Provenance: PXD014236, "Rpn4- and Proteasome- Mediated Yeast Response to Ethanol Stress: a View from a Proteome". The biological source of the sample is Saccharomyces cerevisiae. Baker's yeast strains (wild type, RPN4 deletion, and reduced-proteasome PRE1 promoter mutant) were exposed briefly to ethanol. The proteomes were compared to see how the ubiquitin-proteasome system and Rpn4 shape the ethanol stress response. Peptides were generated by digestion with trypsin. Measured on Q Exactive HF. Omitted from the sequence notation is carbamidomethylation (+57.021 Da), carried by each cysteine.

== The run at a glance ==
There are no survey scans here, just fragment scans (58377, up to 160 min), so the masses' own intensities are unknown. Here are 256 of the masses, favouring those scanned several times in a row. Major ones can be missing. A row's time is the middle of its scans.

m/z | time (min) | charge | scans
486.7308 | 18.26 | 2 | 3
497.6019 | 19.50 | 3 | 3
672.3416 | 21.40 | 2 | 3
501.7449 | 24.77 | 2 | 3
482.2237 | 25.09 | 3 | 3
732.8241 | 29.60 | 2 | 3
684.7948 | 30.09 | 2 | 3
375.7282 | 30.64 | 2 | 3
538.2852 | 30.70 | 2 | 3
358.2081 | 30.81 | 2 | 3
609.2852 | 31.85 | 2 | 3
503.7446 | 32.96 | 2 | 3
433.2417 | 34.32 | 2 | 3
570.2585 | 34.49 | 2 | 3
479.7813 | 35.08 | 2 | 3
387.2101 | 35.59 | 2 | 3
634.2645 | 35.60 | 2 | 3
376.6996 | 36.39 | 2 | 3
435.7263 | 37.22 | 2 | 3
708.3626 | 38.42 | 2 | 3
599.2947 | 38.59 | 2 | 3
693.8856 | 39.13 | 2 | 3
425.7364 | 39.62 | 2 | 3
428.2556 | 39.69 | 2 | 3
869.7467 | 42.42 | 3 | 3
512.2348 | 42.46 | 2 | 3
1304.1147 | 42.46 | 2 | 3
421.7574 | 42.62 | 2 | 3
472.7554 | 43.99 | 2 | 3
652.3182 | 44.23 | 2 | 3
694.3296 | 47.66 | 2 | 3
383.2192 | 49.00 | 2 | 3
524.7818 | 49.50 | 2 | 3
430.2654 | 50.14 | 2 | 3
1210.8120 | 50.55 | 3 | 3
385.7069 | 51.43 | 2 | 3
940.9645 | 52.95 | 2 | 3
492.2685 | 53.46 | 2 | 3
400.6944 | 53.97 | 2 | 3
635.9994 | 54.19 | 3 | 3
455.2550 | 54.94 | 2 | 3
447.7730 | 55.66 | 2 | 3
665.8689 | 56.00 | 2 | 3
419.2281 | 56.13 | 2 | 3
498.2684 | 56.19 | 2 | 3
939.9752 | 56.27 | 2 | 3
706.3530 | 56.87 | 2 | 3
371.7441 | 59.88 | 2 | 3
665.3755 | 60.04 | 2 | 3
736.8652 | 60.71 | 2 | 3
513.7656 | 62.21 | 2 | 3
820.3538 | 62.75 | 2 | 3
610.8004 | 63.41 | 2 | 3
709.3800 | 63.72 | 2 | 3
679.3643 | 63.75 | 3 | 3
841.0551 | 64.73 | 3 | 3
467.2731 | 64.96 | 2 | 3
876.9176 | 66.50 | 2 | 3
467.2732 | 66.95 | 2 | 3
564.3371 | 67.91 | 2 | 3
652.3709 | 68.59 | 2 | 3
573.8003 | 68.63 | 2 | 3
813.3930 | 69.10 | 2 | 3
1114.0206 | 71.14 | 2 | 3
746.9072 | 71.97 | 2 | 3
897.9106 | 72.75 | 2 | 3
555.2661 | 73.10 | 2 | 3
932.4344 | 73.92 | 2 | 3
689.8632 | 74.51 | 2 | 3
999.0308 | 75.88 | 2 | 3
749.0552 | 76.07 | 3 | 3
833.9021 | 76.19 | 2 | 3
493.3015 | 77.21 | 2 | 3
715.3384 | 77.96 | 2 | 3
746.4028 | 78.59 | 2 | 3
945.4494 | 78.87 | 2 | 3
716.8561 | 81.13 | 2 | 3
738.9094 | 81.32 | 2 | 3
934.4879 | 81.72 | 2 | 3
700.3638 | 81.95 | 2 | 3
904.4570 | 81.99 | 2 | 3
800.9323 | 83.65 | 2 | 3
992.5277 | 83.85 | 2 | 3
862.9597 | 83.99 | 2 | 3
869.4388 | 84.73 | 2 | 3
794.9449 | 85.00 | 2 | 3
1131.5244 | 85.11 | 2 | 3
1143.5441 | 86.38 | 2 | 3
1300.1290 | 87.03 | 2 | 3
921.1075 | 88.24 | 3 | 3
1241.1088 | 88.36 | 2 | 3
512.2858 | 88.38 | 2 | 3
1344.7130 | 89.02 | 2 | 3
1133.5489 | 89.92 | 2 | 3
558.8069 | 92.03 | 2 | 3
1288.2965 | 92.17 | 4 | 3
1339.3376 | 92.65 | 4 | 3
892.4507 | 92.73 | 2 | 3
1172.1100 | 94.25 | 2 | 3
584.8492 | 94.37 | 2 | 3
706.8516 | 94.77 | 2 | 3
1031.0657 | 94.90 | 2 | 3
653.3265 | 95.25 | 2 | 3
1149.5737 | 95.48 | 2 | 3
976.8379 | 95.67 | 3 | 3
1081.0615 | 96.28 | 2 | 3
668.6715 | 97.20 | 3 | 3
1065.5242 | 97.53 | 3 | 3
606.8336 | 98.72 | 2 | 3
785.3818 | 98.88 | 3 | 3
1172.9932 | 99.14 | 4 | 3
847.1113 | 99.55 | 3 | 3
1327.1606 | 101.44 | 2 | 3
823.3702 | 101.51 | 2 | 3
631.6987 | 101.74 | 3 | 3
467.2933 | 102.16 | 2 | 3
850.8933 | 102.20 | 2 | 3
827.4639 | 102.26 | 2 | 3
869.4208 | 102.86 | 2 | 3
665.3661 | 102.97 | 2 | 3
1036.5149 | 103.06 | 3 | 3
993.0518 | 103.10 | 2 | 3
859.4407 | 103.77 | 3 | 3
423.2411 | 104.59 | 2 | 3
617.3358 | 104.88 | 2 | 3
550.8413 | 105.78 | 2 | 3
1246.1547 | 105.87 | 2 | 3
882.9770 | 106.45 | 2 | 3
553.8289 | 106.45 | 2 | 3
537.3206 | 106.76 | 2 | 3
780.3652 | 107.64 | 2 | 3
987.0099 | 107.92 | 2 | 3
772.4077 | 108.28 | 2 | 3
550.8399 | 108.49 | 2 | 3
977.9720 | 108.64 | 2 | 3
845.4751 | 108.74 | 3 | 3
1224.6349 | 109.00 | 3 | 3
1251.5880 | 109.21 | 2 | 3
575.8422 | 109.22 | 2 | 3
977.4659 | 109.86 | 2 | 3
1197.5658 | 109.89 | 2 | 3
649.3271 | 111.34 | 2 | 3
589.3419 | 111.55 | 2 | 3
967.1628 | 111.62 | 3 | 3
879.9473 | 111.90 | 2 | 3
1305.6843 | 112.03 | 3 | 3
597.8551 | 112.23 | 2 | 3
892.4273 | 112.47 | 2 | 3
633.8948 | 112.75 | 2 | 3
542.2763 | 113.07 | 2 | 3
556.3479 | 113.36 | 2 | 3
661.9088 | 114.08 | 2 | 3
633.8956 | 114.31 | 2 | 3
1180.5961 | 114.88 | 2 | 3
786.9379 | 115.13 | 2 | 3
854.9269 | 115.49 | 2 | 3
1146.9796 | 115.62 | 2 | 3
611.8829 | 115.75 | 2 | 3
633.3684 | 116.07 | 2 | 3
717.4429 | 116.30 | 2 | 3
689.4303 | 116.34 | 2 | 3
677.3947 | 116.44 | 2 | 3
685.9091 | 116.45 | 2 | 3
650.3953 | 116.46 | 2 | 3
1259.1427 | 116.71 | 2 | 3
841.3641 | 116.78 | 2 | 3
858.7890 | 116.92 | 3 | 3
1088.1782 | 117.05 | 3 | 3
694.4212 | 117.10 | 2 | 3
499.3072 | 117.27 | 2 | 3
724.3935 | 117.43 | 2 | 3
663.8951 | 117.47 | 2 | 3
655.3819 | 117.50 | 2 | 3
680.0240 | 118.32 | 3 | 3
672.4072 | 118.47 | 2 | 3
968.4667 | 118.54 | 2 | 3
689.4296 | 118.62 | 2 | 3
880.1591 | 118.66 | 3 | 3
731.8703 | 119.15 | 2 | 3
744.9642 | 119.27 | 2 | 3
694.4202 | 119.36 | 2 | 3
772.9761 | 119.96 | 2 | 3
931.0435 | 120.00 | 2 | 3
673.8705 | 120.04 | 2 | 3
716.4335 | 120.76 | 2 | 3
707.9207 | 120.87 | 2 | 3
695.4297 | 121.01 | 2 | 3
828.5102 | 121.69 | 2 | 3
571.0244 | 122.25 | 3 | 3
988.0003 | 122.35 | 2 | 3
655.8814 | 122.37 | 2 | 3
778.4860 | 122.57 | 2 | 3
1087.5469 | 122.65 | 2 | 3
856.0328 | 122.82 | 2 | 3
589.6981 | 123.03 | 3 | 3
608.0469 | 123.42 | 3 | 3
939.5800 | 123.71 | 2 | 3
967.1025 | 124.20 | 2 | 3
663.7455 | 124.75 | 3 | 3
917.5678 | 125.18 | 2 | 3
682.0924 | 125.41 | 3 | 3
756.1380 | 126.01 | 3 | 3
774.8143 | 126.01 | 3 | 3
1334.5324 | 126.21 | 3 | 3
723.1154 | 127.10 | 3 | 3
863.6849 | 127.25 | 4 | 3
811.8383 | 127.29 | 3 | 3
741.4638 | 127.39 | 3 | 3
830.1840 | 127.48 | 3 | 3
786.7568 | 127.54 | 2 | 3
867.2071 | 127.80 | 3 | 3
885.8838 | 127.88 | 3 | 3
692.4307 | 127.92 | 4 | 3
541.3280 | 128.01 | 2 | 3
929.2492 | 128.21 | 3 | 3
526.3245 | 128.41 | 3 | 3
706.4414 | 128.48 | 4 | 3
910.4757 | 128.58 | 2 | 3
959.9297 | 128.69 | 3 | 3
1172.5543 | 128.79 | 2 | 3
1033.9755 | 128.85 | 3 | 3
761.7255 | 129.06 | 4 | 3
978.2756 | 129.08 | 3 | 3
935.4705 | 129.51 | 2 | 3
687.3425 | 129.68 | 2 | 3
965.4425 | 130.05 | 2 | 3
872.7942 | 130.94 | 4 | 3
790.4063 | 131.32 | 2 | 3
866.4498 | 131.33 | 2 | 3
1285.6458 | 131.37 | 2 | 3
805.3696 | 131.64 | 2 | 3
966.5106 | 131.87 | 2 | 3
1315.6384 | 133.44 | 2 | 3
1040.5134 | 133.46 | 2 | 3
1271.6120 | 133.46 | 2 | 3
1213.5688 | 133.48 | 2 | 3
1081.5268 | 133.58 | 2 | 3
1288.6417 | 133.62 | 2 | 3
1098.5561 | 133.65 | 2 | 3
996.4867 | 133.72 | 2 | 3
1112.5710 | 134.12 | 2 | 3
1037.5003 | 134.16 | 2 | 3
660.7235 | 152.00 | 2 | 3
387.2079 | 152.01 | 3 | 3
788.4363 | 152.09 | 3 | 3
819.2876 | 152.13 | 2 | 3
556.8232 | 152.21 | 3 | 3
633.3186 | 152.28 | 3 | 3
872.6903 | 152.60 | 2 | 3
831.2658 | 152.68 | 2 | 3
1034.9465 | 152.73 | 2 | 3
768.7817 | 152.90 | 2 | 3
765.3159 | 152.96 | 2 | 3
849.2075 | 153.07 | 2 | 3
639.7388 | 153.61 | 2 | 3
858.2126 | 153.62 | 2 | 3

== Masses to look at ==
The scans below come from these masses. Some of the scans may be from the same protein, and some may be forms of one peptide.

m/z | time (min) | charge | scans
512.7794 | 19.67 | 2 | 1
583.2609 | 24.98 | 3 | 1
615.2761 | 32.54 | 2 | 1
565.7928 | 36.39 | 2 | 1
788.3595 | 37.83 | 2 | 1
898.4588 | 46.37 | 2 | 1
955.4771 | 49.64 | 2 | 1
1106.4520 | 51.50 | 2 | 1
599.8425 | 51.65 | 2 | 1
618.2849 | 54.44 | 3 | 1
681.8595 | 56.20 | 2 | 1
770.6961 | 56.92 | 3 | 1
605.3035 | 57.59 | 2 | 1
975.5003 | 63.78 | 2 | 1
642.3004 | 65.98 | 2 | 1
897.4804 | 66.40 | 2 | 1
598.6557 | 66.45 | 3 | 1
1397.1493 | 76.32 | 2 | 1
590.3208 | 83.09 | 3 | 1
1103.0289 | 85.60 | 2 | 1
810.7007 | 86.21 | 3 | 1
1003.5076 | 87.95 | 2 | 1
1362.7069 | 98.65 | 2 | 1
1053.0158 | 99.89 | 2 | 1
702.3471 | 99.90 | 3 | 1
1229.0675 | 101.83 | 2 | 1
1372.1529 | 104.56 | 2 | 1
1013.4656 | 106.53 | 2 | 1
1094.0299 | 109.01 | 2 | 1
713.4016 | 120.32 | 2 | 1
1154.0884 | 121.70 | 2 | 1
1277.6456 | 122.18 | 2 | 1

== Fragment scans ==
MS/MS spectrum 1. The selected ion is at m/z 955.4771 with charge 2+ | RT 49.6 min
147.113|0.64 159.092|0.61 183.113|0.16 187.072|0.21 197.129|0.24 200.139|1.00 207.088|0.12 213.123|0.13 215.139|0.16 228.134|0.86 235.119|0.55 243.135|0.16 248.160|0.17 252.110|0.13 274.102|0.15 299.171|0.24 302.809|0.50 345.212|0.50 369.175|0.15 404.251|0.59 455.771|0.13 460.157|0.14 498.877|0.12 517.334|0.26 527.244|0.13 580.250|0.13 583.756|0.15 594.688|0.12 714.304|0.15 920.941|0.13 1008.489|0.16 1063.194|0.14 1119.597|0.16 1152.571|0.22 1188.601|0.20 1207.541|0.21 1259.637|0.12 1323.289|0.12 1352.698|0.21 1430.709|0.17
Annotation:
y1 +K 147.11
y4 +TGV 404.25
y5 +L 517.33
y11 1188.60
y12 +A 1259.64
b2 +NI 228.13
b3 +A 299.17
b12 1207.54
a2 200.14
internal-EG 187.07
internal-LT-18 197.13
internal-LT 215.14
internal-NH 252.11
imm. W 159.09
Putative peptide: NIATNHAQEGGNWLTGVK (probable, 90%)
From: Protein transport protein SEC31 (SEC31, P38968)

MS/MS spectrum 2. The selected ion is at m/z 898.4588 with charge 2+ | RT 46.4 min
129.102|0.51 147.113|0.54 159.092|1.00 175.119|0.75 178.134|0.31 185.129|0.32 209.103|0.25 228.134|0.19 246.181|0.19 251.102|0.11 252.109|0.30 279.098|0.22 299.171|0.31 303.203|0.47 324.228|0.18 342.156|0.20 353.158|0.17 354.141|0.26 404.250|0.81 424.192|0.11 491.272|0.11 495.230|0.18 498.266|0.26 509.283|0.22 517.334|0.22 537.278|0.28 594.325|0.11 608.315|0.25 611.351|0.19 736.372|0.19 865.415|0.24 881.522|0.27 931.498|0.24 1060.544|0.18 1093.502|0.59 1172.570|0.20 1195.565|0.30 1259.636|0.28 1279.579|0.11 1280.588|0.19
Against scan 1, this peptide measures about 114.04 Da lighter. Shared peaks include scan 1's y1, y4, y5 and y12. Shifted by that mass: that scan's b3 to 185.13 (b2 here), b12 to 1093.50 (b11 here).
Annotation:
y1 +K 147.11
y2 +V 246.18
y3 +G 303.20
y4 +T 404.25
y5 +L 517.33
y9 931.50
y10 +E 1060.54
y12 +AQ 1259.64
b2 +IA 185.13
b5 +TNH 537.28
b6 +A 608.32
b7 +Q 736.37
b8 +E 865.42
b11 +GGN 1093.50
b12 +W 1279.58
y1-18 129.10
a5 509.28
internal-HA 209.10
internal-NH 252.11
internal-TNH 353.16
internal-ATNH 424.19
imm. W 159.09
Putative peptide: IATNHAQEGGNWLTGVK (confident, 99%)
From: Protein transport protein SEC31 (SEC31, P38968)

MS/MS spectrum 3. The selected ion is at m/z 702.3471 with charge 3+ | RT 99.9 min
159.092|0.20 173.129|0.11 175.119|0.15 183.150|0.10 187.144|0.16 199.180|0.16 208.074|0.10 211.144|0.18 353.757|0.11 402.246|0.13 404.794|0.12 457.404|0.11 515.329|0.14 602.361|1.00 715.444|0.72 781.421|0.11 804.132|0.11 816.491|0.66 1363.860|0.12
Annotation:
y1 +R 175.12
y3 +IN 402.25
y4 +L 515.33
y5 +S 602.36
y6 +L 715.44
y7 +T 816.49
Putative peptide: VPMTEEELDNMTLSLINR (probable, 90%)
From: Iron-sulfur cluster biogenesis chaperone, mitochondrial (SSQ1, Q05931)

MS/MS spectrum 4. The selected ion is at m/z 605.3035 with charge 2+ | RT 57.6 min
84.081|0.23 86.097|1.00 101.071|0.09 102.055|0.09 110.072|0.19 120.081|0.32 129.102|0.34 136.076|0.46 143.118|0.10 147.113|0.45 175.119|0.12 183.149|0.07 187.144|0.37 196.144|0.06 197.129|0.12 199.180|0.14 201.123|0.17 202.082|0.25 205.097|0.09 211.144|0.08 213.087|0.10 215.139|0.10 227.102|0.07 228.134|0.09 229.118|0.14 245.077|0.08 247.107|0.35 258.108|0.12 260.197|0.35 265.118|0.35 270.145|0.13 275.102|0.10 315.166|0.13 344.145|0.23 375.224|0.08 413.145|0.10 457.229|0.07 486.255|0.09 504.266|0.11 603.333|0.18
Annotation:
y1 +K 147.11
y2 +I 260.20
y3 +D 375.22
y4 +E 504.27
y5 +V 603.33
y1-18 129.10
y4-18 486.26
b2-18 275.10
a1 102.06
a2 265.12
internal-VE-28 201.12
internal-SN 202.08
internal-NI 228.13
internal-VE 229.12
internal-ED 245.08
internal-SNI 315.17
internal-VED 344.15
internal-IVED 457.23
imm. K-17 84.08
imm. L/I 86.10
imm. Y 136.08
Putative peptide: EYSNIVEDIK (confident, 99%)
From: Iron-sulfur cluster biogenesis chaperone, mitochondrial (SSQ1, Q05931)

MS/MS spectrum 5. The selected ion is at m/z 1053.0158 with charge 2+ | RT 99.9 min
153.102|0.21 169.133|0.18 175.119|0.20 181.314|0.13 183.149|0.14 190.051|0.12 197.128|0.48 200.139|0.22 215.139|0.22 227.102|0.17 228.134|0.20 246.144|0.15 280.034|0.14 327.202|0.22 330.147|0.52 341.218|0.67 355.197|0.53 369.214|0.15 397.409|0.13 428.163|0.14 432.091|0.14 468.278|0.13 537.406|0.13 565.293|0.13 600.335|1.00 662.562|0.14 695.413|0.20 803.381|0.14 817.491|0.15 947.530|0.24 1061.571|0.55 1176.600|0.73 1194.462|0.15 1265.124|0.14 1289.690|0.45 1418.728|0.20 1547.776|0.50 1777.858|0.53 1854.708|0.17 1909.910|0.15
Annotation:
y1 +R 175.12
y8 947.53
y9 +N 1061.57
y10 +D 1176.60
y11 +L 1289.69
y12 +E 1418.73
y13 +E 1547.78
y15 +TE 1777.86
b2 +VP 197.13
a2 169.13
internal-PMT 330.15
internal-LIN 341.22
Putative peptide: VPMTEEELDNMTLSLINR (confident, 99%)
From: Iron-sulfur cluster biogenesis chaperone, mitochondrial (SSQ1, Q05931)

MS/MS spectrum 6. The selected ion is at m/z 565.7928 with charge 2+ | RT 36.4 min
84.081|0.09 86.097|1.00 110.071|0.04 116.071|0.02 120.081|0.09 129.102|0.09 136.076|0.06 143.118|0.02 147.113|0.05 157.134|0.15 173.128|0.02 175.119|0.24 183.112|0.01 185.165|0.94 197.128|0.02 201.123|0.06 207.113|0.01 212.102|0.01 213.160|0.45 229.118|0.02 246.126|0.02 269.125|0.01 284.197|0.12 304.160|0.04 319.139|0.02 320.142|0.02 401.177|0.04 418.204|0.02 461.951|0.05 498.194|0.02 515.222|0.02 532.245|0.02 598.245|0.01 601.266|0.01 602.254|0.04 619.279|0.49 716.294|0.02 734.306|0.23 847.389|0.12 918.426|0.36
Annotation:
y1 +R 175.12
y2 +E 304.16
y3 +N 418.20
y4 +N 532.25
y5 +S 619.28
y6 +D 734.31
y7 +L 847.39
y8 +A 918.43
b2 +VI 213.16
b3 +A 284.20
y3-17 401.18
y4-17 515.22
y5-18 601.27
y5-17 602.25
y6-18 716.29
a2 185.17
internal-LD-28 201.12
internal-LD 229.12
imm. L/I 86.10
Putative peptide: VIALDSNNER (confident, 99%)
From: Protein transport protein SEC31 (SEC31, P38968)

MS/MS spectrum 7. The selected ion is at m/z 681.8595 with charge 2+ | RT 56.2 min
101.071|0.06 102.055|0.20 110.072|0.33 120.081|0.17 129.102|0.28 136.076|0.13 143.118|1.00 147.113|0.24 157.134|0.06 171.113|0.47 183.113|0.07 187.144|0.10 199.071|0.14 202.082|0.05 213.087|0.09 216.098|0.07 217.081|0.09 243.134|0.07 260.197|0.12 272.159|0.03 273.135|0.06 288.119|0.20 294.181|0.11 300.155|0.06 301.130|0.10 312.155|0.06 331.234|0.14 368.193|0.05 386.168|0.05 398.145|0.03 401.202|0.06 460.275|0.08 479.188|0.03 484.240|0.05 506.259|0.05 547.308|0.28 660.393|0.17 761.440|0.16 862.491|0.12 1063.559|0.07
Annotation:
y1 +K 147.11
y2 +L 260.20
y3 +A 331.23
y4 +E 460.28
y5 +S 547.31
y6 +L 660.39
y7 +T 761.44
y8 +T 862.49
y10 +SN 1063.56
b2 +GL 171.11
b3 +E 300.16
y1-18 129.10
a2 143.12
a3 272.16
internal-ES-18 199.07
internal-SN 202.08
internal-NT 216.10
internal-ES 217.08
internal-LE 243.13
internal-SEA 288.12
internal-LSEA 401.20
imm. E 102.06
Putative peptide: GLESNTTLSEALK (confident, 99%)
From: Protein transport protein SEC31 (SEC31, P38968)

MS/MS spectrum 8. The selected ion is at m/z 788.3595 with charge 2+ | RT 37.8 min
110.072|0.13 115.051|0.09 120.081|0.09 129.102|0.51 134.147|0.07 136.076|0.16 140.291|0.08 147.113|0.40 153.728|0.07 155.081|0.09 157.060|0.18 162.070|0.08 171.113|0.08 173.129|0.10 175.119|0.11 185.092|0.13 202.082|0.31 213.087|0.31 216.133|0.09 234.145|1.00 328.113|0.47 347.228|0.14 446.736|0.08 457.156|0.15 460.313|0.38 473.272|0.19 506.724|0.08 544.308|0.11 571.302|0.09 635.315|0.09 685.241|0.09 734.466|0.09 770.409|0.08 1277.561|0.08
Annotation:
y1 +K 147.11
y2 +S 234.15
y3 +I 347.23
y4 +L 460.31
b2 +SN 202.08
y1-18 129.10
y2-18 216.13
internal-PDD 328.11
internal-PDDE 457.16
internal-PDDENN 685.24
Putative peptide: SNPDDENNTELISK (probable, 90%)
From: LSM complex subunit LSM7 (LSM7, P53905)

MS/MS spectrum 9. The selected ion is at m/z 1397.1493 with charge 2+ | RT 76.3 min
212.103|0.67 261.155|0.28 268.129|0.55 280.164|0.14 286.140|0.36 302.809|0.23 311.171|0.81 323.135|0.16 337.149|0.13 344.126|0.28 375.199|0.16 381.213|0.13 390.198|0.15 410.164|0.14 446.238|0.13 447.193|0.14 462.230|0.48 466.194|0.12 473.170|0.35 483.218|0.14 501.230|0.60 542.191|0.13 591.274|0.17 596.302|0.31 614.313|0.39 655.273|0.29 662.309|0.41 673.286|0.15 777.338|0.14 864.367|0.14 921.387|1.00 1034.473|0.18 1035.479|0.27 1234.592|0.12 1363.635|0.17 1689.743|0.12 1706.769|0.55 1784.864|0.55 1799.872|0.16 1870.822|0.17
Annotation:
y2 +NK 261.16
y3 +N 375.20
y4 +S 462.23
y5 +E 591.27
y6 +A 662.31
y7 +D 777.34
y8 +S 864.37
y9 +G 921.39
y10 +I 1034.47
y12 +SL 1234.59
y13 +E 1363.64
y16 +PMD 1706.77
b6 614.31
y16-17 1689.74
b3-18 280.16
b4-18 381.21
b6-18 596.30
internal-PN 212.10
internal-PST-18 268.13
internal-PST 286.14
internal-PNV 311.17
internal-PMD 344.13
internal-PMDE 473.17
internal-PSTSQ 501.23
internal-PMDESL 673.29
Putative peptide: LPSTSQPNVYPMDESLIGSDAESNNK (confident, 99%)
From: 6-phosphogluconolactonase 3 (SOL3, P38858)

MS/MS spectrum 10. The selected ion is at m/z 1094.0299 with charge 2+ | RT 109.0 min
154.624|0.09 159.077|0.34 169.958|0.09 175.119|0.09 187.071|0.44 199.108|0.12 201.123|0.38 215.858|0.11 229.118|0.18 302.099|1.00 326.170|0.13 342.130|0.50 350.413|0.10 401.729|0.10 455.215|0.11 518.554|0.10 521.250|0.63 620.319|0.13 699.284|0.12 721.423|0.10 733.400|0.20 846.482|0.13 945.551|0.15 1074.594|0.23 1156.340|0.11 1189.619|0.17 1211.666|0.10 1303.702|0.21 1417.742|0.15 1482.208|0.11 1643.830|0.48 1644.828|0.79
Annotation:
y1 +R 175.12
y5 521.25
y6 +V 620.32
y7 +L 733.40
y8 +I 846.48
y9 +V 945.55
y10 +E 1074.59
y11 +D 1189.62
y13 +DI 1417.74
y15 +PE 1643.83
b2 +DA 187.07
b3 +D 302.10
a2 159.08
internal-DI-28 201.12
internal-DI 229.12
internal-PED 342.13
internal-DIEP 455.22
internal-PEDIDE 699.28
y15+i 1644.83
Putative peptide: DADIEPEDIDEVILVGGMTR (confident, 99%)
From: Iron-sulfur cluster biogenesis chaperone, mitochondrial (SSQ1, Q05931)

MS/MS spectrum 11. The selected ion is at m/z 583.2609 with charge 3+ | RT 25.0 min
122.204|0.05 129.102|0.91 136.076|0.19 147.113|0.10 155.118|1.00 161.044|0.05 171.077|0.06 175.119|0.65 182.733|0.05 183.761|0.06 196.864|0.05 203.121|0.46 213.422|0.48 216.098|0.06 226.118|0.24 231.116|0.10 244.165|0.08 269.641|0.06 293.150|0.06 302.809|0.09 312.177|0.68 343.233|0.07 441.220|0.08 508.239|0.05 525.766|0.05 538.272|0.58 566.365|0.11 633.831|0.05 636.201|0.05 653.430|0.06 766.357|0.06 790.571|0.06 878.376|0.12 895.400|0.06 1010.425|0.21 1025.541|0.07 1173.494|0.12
Annotation:
y1 +R 175.12
y2 +H 312.18
y3 +E 441.22
y4 +P 538.27
y4^2 269.64
y6 +NN 766.36
y7 +E 895.40
y8 +D 1010.43
y9 +Y 1173.49
b2 +VM 231.12
y7-17 878.38
a2 203.12
internal-TDKY 508.24
imm. Y 136.08
Putative peptide: VMTDKYDENNPEHR (confident, 99%)
From: Sterol 24-C-methyltransferase ERG6 (ERG6, P25087)

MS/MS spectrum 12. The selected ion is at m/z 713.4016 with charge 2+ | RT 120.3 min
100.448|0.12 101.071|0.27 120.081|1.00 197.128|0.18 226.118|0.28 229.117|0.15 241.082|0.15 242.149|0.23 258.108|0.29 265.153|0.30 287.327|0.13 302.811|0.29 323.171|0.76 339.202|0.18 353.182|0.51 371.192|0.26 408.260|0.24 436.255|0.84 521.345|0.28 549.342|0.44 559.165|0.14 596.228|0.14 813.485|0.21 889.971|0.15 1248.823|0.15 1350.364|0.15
Annotation: nothing assigned
Putative peptide: unknown

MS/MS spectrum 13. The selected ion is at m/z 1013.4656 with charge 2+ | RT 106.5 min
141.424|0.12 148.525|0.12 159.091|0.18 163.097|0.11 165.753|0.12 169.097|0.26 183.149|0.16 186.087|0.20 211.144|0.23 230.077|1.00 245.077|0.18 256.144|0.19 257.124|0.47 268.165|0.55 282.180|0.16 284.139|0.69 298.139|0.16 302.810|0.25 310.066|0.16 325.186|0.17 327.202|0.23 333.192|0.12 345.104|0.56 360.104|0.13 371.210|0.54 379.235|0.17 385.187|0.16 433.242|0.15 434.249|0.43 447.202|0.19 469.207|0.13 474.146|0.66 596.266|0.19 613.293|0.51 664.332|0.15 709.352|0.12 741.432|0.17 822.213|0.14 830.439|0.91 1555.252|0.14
Annotation:
y2 +WK 333.19
y7 830.44
b2 +ND 230.08
b3 +D 345.10
b4 +E 474.15
internal-DDE 360.10
internal-PWY 447.20
imm. W 159.09
Putative peptide: NDDEIPWYYPLTGEWK (likely, 65%)
From: Sterol 24-C-methyltransferase ERG6 (ERG6, P25087), if the peptide is right

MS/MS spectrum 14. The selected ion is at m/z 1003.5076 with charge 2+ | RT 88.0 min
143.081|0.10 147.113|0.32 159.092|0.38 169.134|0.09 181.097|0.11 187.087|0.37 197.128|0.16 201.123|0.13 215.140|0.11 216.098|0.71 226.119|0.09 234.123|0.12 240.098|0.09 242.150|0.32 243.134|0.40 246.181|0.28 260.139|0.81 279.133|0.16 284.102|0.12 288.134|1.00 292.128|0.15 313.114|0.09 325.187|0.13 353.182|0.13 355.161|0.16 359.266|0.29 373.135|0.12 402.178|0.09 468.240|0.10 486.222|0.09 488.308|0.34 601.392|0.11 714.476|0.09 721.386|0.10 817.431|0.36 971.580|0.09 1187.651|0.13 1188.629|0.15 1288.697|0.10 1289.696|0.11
Annotation:
y1 +K 147.11
y2 +V 246.18
y3 +L 359.27
y4 +E 488.31
y5 +L 601.39
y6 +L 714.48
y8 +EQ 971.58
y10 +TD 1187.65
y11 +T 1288.70
b2 +TW 288.13
b3 +N 402.18
a2 260.14
internal-LE-28 215.14
internal-NT 216.10
internal-QL 242.15
internal-LE 243.13
internal-DEQ 373.14
internal-DEQL 486.22
imm. W 159.09
y11+i 1289.70
Putative peptide: TWNTNTTTDEQLLELVK (confident, 99%)
From: Enoyl-[acyl-carrier-protein] reductase, mitochondrial (ETR1, P38071)

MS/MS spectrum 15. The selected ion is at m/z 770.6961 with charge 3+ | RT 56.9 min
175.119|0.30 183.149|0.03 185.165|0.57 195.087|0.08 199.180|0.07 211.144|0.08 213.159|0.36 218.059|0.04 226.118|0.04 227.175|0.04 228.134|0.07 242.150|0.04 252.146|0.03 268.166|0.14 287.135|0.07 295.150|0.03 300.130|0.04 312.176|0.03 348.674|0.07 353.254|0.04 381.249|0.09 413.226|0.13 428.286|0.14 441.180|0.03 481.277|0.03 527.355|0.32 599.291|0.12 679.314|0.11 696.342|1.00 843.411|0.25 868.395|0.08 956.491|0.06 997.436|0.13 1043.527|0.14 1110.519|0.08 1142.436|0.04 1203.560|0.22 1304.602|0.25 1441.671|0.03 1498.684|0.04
Annotation:
y1 +R 175.12
y2 +H 312.18
y3 +T 413.23
y5 +GE 599.29
y6 +P 696.34
y6^2 348.67
y7 +F 843.41
y8 +L 956.49
y9 +S 1043.53
y10 +C 1203.56
y11 +T 1304.60
y12 +H 1441.67
y13 +G 1498.68
b2 +VL 213.16
y2-17 295.15
y6-17 679.31
a2 185.17
internal-GH 195.09
internal-LL-28 199.18
internal-GC 218.06
internal-LL 227.18
Putative peptide: VLLGCGPDGHTCSLFPGETHR (confident, 99%)
From: 6-phosphogluconolactonase 3 (SOL3, P38858)

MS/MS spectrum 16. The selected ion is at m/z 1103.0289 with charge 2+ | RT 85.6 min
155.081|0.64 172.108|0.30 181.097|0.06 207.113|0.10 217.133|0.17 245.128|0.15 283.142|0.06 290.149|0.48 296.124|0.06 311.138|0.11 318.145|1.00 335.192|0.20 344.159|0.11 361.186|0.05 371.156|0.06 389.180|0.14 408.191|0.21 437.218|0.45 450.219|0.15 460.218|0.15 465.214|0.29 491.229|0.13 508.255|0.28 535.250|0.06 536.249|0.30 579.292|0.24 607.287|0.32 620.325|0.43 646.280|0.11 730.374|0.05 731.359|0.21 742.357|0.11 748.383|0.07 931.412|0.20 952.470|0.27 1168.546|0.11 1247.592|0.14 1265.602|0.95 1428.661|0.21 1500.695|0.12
Annotation:
y3 +STK 335.19
y4 +D 450.22
y6 +GL 620.33
y7 +Q 748.38
y9 +GF 952.47
y11 +SE 1168.55
y12 +P 1265.60
y13 +Y 1428.66
y7-18 730.37
y7-17 731.36
y12-18 1247.59
internal-FAA 290.15
internal-PGY 318.15
internal-PSEG 371.16
internal-PGYF 465.21
internal-PGYFA 536.25
internal-PGYFAA 607.29
internal-PSEGFQ 646.28
Putative peptide: AVPGYFAAYPSEGFQGLDSTK (probable, 90%)
From: Probable phosphoglycerate mutase PMU1 (PMU1, P36069)

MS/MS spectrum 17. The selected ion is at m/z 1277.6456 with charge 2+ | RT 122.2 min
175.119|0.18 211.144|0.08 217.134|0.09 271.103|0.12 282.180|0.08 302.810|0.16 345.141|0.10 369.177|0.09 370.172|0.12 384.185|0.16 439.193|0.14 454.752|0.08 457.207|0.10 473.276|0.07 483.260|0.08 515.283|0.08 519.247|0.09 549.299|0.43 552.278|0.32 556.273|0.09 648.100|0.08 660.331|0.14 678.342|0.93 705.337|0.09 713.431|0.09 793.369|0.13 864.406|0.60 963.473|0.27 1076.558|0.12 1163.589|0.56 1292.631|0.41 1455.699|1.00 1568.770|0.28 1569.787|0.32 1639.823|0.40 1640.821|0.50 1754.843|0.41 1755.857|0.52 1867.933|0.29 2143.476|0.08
Annotation:
y1 +R 175.12
y5 549.30
y6 +E 678.34
y7 +D 793.37
y8 +A 864.41
y9 +V 963.47
y10 +L 1076.56
y11 +S 1163.59
y12 +E 1292.63
y13 +Y 1455.70
y14 +L 1568.77
y15 +A 1639.82
y16 +D 1754.84
y17 +I 1867.93
y6-18 660.33
b7-18 556.27
y14+i 1569.79
y15+i 1640.82
y16+i 1755.86
Putative peptide: VSVSGGSLIDALYESLVADESLSSR (confident, 99%)
From: 6-phosphogluconolactonase 3 (SOL3, P38858)

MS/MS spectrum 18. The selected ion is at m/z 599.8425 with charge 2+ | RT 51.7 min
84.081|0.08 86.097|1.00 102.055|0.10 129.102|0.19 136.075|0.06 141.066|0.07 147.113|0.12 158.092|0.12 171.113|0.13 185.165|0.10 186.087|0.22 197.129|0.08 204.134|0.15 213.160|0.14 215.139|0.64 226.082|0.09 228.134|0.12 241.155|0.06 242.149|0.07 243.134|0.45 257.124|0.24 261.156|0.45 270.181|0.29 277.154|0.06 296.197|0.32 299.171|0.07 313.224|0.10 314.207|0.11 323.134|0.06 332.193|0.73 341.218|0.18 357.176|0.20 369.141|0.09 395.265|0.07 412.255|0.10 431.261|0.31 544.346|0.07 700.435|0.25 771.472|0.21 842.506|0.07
Annotation:
y1 +K 147.11
y2 +G 204.13
y3 +G 261.16
y4 +A 332.19
y5 +V 431.26
y6 +L 544.35
y8 +VG 700.44
y9 +A 771.47
y10 +A 842.51
b2 +LE 243.13
b3 +N 357.18
y1-18 129.10
a2 215.14
internal-NA-28 158.09
internal-AV 171.11
internal-LV-28 185.17
internal-NA 186.09
internal-LV 213.16
internal-AVG 228.13
internal-AAV 242.15
internal-NAA 257.12
internal-VGL 270.18
internal-AAVG 299.17
internal-AVGL 341.22
imm. K-17 84.08
imm. L/I 86.10
imm. E 102.06
Putative peptide: LENAAVGLVAGGK (confident, 99%)
From: Sterol 24-C-methyltransferase ERG6 (ERG6, P25087)

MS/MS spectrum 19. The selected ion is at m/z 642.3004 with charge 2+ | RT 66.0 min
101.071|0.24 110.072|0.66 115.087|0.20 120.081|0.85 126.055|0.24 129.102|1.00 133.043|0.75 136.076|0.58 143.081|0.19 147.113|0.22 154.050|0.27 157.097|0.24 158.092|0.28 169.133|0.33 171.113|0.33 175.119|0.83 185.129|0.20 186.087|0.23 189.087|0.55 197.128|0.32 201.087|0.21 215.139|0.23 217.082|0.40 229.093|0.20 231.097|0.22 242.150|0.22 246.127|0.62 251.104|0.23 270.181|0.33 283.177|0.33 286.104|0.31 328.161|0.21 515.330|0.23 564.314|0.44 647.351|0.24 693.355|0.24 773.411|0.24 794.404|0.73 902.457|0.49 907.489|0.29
Annotation:
y1 +R 175.12
y4 +FIE 564.31
y5 +E 693.36
y6 +T 794.40
y7 +L 907.49
b2 +SE 217.08
y1-17 158.09
a2 189.09
imm. F 120.08
imm. C(cam) 133.04
Putative peptide: SECLTEFIER (confident, 99%)
From: Protein transport protein SEC31 (SEC31, P38968)

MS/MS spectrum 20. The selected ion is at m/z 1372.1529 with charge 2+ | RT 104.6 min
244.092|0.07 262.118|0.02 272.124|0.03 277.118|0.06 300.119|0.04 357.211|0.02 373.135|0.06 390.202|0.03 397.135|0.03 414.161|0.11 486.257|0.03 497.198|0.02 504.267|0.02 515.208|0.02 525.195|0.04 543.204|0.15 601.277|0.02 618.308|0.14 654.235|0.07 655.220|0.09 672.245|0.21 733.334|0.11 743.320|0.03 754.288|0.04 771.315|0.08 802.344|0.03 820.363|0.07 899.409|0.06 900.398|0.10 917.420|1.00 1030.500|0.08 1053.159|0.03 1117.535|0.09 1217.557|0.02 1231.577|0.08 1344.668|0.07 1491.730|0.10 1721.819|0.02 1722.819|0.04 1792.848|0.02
Annotation:
y4 504.27
y5 +N 618.31
y6 +D 733.33
y7 +S 820.36
y8 +P 917.42
y9 +L 1030.50
y10 +S 1117.54
y11 +N 1231.58
y12 +L 1344.67
y13 +F 1491.73
y15 +TE 1721.82
y16 +A 1792.85
y3-18 357.21
y4-18 486.26
y5-17 601.28
y8-18 899.41
y8-17 900.40
b3-18 272.12
internal-NE 244.09
internal-NF 262.12
internal-FE 277.12
internal-PSD 300.12
internal-NEE 373.14
internal-FEL 390.20
internal-PSDN 414.16
internal-PSDNE 543.20
internal-PSDNEE 672.25
y15+i 1722.82
Putative peptide: TTSTGNFELATEFLNSLPSDNEEVK (confident, 99%)
From: Protein transport protein SEC31 (SEC31, P38968)

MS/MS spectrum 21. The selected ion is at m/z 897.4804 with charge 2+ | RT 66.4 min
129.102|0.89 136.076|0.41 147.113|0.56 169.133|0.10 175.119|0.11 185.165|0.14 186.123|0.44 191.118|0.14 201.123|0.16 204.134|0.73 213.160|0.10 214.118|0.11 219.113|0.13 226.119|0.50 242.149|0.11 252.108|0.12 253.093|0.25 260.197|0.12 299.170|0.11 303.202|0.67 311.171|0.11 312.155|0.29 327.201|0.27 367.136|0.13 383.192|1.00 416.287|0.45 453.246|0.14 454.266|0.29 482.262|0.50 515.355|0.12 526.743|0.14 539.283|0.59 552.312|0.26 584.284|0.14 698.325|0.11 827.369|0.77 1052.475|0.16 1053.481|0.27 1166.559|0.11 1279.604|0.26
Annotation:
y1 +K 147.11
y2 +G 204.13
y3 +V 303.20
y4 +I 416.29
y5 +V 515.36
b2 +FA 219.11
b5 +IDH 584.28
b6 +N 698.33
b7 +E 827.37
b9 +PQ 1052.48
b9^2 526.74
b11 +LN 1279.60
y1-18 129.10
y2-18 186.12
a2 191.12
internal-LNV 327.20
internal-DHN 367.14
internal-PQLN 453.25
internal-PQLNV 552.31
Putative peptide: FAIDHNEPQLNVIVGK (confident, 99%)
From: Endonuclease NBR9 (NBR9, Q08954)

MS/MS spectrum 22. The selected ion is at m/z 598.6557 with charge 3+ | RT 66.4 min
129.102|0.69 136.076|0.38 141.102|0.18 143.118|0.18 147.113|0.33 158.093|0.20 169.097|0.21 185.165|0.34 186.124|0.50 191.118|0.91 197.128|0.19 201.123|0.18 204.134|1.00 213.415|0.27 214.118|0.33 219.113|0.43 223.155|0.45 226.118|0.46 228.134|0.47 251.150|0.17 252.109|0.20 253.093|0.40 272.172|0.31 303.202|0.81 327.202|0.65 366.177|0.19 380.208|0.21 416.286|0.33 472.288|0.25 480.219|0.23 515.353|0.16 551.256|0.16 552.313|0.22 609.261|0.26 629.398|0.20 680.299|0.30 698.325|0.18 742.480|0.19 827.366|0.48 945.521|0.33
The same neutral mass as scan 21, at another charge and at about the same time. Recurring here: scan 21's b2, b6, b7, y1, y2, y3, y4 and y5.
Annotation:
y1 +K 147.11
y2 +G 204.13
y3 +V 303.20
y4 +I 416.29
y5 +V 515.35
y6 +N 629.40
y7 +L 742.48
b2 +FA 219.11
b6 698.33
b7 +E 827.37
y1-18 129.10
y2-18 186.12
a2 191.12
internal-LNV 327.20
internal-IDH 366.18
internal-IDHN 480.22
internal-PQLNV 552.31
Putative peptide: FAIDHNEPQLNVIVGK (confident, 99%)
From: Endonuclease NBR9 (NBR9, Q08954)

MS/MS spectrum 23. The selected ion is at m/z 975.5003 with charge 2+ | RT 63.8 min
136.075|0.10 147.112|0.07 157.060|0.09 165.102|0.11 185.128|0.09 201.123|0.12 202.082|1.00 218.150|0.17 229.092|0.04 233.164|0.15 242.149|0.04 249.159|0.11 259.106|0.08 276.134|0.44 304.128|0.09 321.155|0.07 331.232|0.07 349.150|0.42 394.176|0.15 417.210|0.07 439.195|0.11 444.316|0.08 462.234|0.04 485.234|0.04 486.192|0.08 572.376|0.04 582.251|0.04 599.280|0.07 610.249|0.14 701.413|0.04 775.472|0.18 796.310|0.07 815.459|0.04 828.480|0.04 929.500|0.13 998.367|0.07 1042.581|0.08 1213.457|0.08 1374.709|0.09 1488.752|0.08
Annotation:
y1 +K 147.11
y2 +A 218.15
y3 +I 331.23
y4 +L 444.32
y5 +Q 572.38
y6 +E 701.41
y7 +N 815.46
y8 +N 929.50
y9 +I 1042.58
y13 1374.71
y14 +N 1488.75
b2 +SN 202.08
b3 +F 349.15
b4 +I 462.23
y2-17 201.12
a3 321.16
internal-IA 185.13
internal-NN 229.09
internal-QL 242.15
internal-NEQL 485.23
internal-NNEQ 486.19
Putative peptide: SNFINGSSTINNEQLIAK (confident, 99%)
From: Protein transport protein SEC31 (SEC31, P38968)

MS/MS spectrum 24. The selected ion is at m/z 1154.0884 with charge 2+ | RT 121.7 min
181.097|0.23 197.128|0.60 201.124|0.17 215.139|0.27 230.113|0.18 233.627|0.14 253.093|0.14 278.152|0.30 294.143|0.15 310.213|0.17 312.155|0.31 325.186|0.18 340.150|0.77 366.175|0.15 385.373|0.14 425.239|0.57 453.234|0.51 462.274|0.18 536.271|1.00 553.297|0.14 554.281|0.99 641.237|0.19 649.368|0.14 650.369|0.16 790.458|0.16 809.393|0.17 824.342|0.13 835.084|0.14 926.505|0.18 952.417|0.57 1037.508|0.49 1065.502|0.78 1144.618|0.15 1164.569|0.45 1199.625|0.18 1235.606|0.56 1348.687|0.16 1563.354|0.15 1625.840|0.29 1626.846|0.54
Annotation:
y2 +MK 278.15
y4 +AL 462.27
y8 926.51
y10 +CL 1199.63
y14 1625.84
b3 +[Gln->pyro-Glu]-QDL 340.15
b4 +L 453.23
b5 +T 554.28
b5-18 536.27
a3 312.16
a4 425.24
internal-LHD 366.18
y14+i 1626.85
Putative peptide: [Gln->pyro-Glu]-QDLLTQPTIDCLHDLVALMK (probable, 90%)
From: Protein transport protein SEC31 (SEC31, P38968)

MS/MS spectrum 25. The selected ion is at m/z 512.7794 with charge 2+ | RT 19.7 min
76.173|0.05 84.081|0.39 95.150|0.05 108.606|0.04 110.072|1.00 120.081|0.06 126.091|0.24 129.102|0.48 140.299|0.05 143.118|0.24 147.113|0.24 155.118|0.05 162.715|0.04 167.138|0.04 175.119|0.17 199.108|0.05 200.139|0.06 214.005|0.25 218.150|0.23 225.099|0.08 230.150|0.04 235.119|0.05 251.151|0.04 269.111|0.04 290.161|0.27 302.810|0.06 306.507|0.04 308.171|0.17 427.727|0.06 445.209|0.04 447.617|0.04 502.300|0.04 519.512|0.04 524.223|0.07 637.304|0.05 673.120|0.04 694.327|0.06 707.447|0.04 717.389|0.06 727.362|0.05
Annotation:
y1 +K 147.11
y2 +A 218.15
y5 +NGI 502.30
y7 +SQ 717.39
y8^2 +H 427.73
b3 +GLH 308.17
b6 +SQN 637.30
b7 +G 694.33
y1-18 129.10
y2-18 200.14
b3-18 290.16
a2 143.12
internal-HS 225.10
internal-LH 251.15
imm. K-17 84.08
imm. H 110.07
Putative peptide: GLHSQNGIAK (confident, 99%)
From: Endonuclease NBR9 (NBR9, Q08954)

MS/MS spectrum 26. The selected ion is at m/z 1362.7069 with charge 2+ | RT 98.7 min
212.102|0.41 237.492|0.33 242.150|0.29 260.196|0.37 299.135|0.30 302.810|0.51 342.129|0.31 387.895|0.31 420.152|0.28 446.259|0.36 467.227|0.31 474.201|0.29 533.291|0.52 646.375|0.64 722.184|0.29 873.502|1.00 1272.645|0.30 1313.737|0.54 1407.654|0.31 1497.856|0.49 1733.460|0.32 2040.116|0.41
Annotation:
y2 +IK 260.20
y4 +GE 446.26
y5 +S 533.29
y6 +L 646.38
y9 +GGI 873.50
y14 1313.74
y16 +AL 1497.86
b3 +SPN 299.14
internal-PN 212.10
internal-IQ 242.15
internal-PDE 342.13
Putative peptide: SPNSSVNPDETVALGAAIQGGILSGEIK (probable, 90%)
From: Iron-sulfur cluster biogenesis chaperone, mitochondrial (SSQ1, Q05931)

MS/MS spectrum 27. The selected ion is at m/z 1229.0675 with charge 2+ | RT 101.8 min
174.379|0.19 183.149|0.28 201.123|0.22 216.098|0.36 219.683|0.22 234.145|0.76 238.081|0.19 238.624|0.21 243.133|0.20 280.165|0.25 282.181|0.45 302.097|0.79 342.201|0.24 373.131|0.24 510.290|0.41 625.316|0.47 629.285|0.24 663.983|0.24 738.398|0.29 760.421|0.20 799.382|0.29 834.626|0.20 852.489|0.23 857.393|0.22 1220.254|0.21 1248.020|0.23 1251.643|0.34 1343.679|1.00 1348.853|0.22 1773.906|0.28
Annotation:
y2 +SK 234.15
y4 +LY 510.29
y5 +D 625.32
y6 +I 738.40
y11 1251.64
b3 +ADD 302.10
b4 +A 373.13
internal-LID 342.20
Putative peptide: ADDASQQFLDDPSSELIDLYSK (probable, 90%)
From: AMP deaminase (AMD1, P15274)

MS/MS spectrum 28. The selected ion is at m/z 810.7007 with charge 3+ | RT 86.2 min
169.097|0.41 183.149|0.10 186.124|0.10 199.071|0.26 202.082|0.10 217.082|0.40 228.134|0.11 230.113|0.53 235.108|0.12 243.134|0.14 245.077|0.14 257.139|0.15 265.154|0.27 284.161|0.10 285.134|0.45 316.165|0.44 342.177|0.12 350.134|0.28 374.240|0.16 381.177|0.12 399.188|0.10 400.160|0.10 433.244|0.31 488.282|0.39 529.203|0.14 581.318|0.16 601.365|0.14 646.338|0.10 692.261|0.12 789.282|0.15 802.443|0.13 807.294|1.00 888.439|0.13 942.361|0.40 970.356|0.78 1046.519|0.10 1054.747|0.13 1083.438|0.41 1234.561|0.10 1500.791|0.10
Annotation:
y3 +NLK 374.24
y4 +N 488.28
y5 +I 601.37
y7 +SN 802.44
y9 +DE 1046.52
y11 +GM 1234.56
b2 +HF 285.13
b3 +D 400.16
b4 +E 529.20
b5 +Y 692.26
b6 +D 807.29
b7 +Y 970.36
b8 +I 1083.44
b6-18 789.28
a2 257.14
a7 942.36
internal-ES-18 199.07
internal-SN 202.08
internal-ES 217.08
internal-NI 228.13
internal-DE 245.08
internal-NIN 342.18
Putative peptide: HFDEYDYIIGMDESNINNLK (confident, 99%)
From: Low molecular weight phosphotyrosine protein phosphatase (LTP1, P40347)

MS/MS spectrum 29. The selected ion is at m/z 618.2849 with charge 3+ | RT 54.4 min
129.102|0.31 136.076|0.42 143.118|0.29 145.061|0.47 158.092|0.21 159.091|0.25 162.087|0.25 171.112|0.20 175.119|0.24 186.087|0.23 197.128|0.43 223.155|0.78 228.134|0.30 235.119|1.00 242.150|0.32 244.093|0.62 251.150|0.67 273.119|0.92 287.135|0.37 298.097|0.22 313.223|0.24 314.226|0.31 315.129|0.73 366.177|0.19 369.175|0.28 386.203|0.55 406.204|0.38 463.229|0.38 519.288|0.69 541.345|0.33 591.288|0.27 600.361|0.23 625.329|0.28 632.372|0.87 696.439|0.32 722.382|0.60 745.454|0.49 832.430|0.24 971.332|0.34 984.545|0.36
Annotation:
y1 +R 175.12
y4 +SSG 406.20
y5 +L 519.29
y6 +L 632.37
y7 +L 745.45
b7 971.33
y1-17 158.09
imm. W 159.09
Putative peptide: DWCHQDEHLLLSSGR (probable, 90%)
From: Protein transport protein SEC31 (SEC31, P38968)

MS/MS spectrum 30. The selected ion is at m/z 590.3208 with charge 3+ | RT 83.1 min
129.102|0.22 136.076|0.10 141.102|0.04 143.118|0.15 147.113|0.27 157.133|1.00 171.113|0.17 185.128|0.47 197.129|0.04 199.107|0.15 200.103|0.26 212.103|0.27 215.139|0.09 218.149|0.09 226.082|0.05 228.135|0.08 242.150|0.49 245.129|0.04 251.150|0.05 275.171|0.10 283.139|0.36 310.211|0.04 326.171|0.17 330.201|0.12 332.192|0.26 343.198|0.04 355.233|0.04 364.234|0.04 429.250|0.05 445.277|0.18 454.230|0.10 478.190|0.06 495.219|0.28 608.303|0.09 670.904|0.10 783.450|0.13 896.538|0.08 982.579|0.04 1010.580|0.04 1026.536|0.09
Annotation: nothing assigned
Putative peptide: not identified

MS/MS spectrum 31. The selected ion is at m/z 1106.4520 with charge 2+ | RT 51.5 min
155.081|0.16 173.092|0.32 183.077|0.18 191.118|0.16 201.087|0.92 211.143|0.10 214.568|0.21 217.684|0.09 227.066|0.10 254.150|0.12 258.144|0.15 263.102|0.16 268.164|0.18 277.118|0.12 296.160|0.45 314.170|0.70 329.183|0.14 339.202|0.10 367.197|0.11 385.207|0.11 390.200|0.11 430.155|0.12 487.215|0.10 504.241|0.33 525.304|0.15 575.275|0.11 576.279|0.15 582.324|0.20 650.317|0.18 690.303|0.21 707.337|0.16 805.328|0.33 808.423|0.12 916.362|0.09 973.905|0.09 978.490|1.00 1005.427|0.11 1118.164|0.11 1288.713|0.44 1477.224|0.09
Annotation:
y3 +NEK 390.20
y4 +N 504.24
y5 +A 575.28
y6 +D 690.30
y7 +D 805.33
b2 +EA 201.09
b3 +L 314.17
b4 +A 385.21
b9 1005.43
y2-18 258.14
y4-17 487.22
y8-17 916.36
b2-18 183.08
b3-18 296.16
b4-18 367.20
a2 173.09
internal-FD 263.10
internal-DAQD 430.16
y5+i 576.28
Putative peptide: EALAFDNDESDAQDDANNEK via the M+1 peak (probable, 90%)
From: Protein transport protein SEC31 (SEC31, P38968)

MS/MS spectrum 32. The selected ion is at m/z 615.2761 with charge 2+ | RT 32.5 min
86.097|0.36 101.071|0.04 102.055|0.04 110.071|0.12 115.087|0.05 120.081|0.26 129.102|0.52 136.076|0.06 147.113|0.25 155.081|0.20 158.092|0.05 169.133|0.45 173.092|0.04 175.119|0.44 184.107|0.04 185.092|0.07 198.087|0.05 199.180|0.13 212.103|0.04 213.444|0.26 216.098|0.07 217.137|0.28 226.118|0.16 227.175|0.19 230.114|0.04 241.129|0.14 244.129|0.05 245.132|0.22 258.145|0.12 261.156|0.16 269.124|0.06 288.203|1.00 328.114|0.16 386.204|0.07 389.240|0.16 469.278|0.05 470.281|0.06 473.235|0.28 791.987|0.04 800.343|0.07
Annotation:
y1 +K 147.11
y2 +N 261.16
y4 +PD 473.24
y7 +PDD 800.34
b2 +LM 245.13
y1-18 129.10
y2-17 244.13
a2 217.14
internal-PDD 328.11
imm. L/I 86.10
Putative peptide: LMANPDDPDNK (confident, 99%)
From: DNA damage-inducible protein 1 (DDI1, P40087)

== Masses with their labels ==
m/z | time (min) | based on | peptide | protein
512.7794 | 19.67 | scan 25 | GLHSQNGIAK | NBR9
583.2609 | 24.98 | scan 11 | VMTDKYDENNPEHR | ERG6
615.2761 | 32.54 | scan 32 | LMANPDDPDNK | DDI1
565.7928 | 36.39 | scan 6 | VIALDSNNER | SEC31
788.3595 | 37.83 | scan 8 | SNPDDENNTELISK | LSM7
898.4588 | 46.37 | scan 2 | IATNHAQEGGNWLTGVK | SEC31
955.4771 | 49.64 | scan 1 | NIATNHAQEGGNWLTGVK | SEC31
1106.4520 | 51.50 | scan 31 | EALAFDNDESDAQDDANNEK via the M+1 peak | SEC31
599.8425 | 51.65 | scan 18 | LENAAVGLVAGGK | ERG6
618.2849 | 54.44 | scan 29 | DWCHQDEHLLLSSGR | SEC31
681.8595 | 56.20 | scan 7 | GLESNTTLSEALK | SEC31
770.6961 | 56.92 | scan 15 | VLLGCGPDGHTCSLFPGETHR | SOL3
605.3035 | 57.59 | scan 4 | EYSNIVEDIK | SSQ1
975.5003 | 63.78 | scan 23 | SNFINGSSTINNEQLIAK | SEC31
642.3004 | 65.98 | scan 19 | SECLTEFIER | SEC31
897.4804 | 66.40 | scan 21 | FAIDHNEPQLNVIVGK | NBR9
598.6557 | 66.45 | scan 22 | FAIDHNEPQLNVIVGK | NBR9
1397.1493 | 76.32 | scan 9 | LPSTSQPNVYPMDESLIGSDAESNNK | SOL3
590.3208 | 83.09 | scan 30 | unassigned | -
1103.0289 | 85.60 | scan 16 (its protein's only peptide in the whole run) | AVPGYFAAYPSEGFQGLDSTK | PMU1 (rests on one peptide)
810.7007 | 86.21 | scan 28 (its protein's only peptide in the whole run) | HFDEYDYIIGMDESNINNLK | LTP1 (rests on one peptide)
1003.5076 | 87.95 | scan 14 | TWNTNTTTDEQLLELVK | ETR1
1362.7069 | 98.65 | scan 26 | SPNSSVNPDETVALGAAIQGGILSGEIK | SSQ1
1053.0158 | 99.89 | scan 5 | VPMTEEELDNMTLSLINR | SSQ1
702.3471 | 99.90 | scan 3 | VPMTEEELDNMTLSLINR | SSQ1
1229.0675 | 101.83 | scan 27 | ADDASQQFLDDPSSELIDLYSK | AMD1
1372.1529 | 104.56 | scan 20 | TTSTGNFELATEFLNSLPSDNEEVK | SEC31
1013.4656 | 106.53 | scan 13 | NDDEIPWYYPLTGEWK (uncertain) | ERG6, if the peptide is right
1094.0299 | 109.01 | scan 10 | DADIEPEDIDEVILVGGMTR | SSQ1
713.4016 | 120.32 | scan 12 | unassigned | -
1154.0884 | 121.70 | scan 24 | [Gln->pyro-Glu]-QDLLTQPTIDCLHDLVALMK | SEC31
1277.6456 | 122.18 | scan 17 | VSVSGGSLIDALYESLVADESLSSR | SOL3

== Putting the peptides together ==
- Scans 1, 2, 6, 7, 19, 20, 23, 24, 29 and 31: 10 peptides of Protein transport protein SEC31 (SEC31, P38968). These scans cover residues 264-278, 411-423, 464-483, 541-550, 671-680, 685-702, 710-734, 1213-1232 and 1245-1262 of its 1273 residues.
- Scans 3, 4, 5, 10 and 26: 4 peptides of Iron-sulfur cluster biogenesis chaperone, mitochondrial (SSQ1, Q05931). These scans cover residues 334-351, 362-381, 396-423 and 598-607 of its 657 residues.
- Scans 9, 15 and 17: 3 peptides of 6-phosphogluconolactonase 3 (SOL3, P38858). These scans cover residues 37-61, 97-122 and 138-158 of its 249 residues.
- Scans 11 and 18: 2 peptides of Sterol 24-C-methyltransferase ERG6 (ERG6, P25087). These scans cover residues 226-239 and 341-353 of its 383 residues. Scan 13 may belong here too.
- Scans 21, 22 and 25: 2 peptides of Endonuclease NBR9 (NBR9, Q08954). These scans cover residues 117-142 of its 240 residues.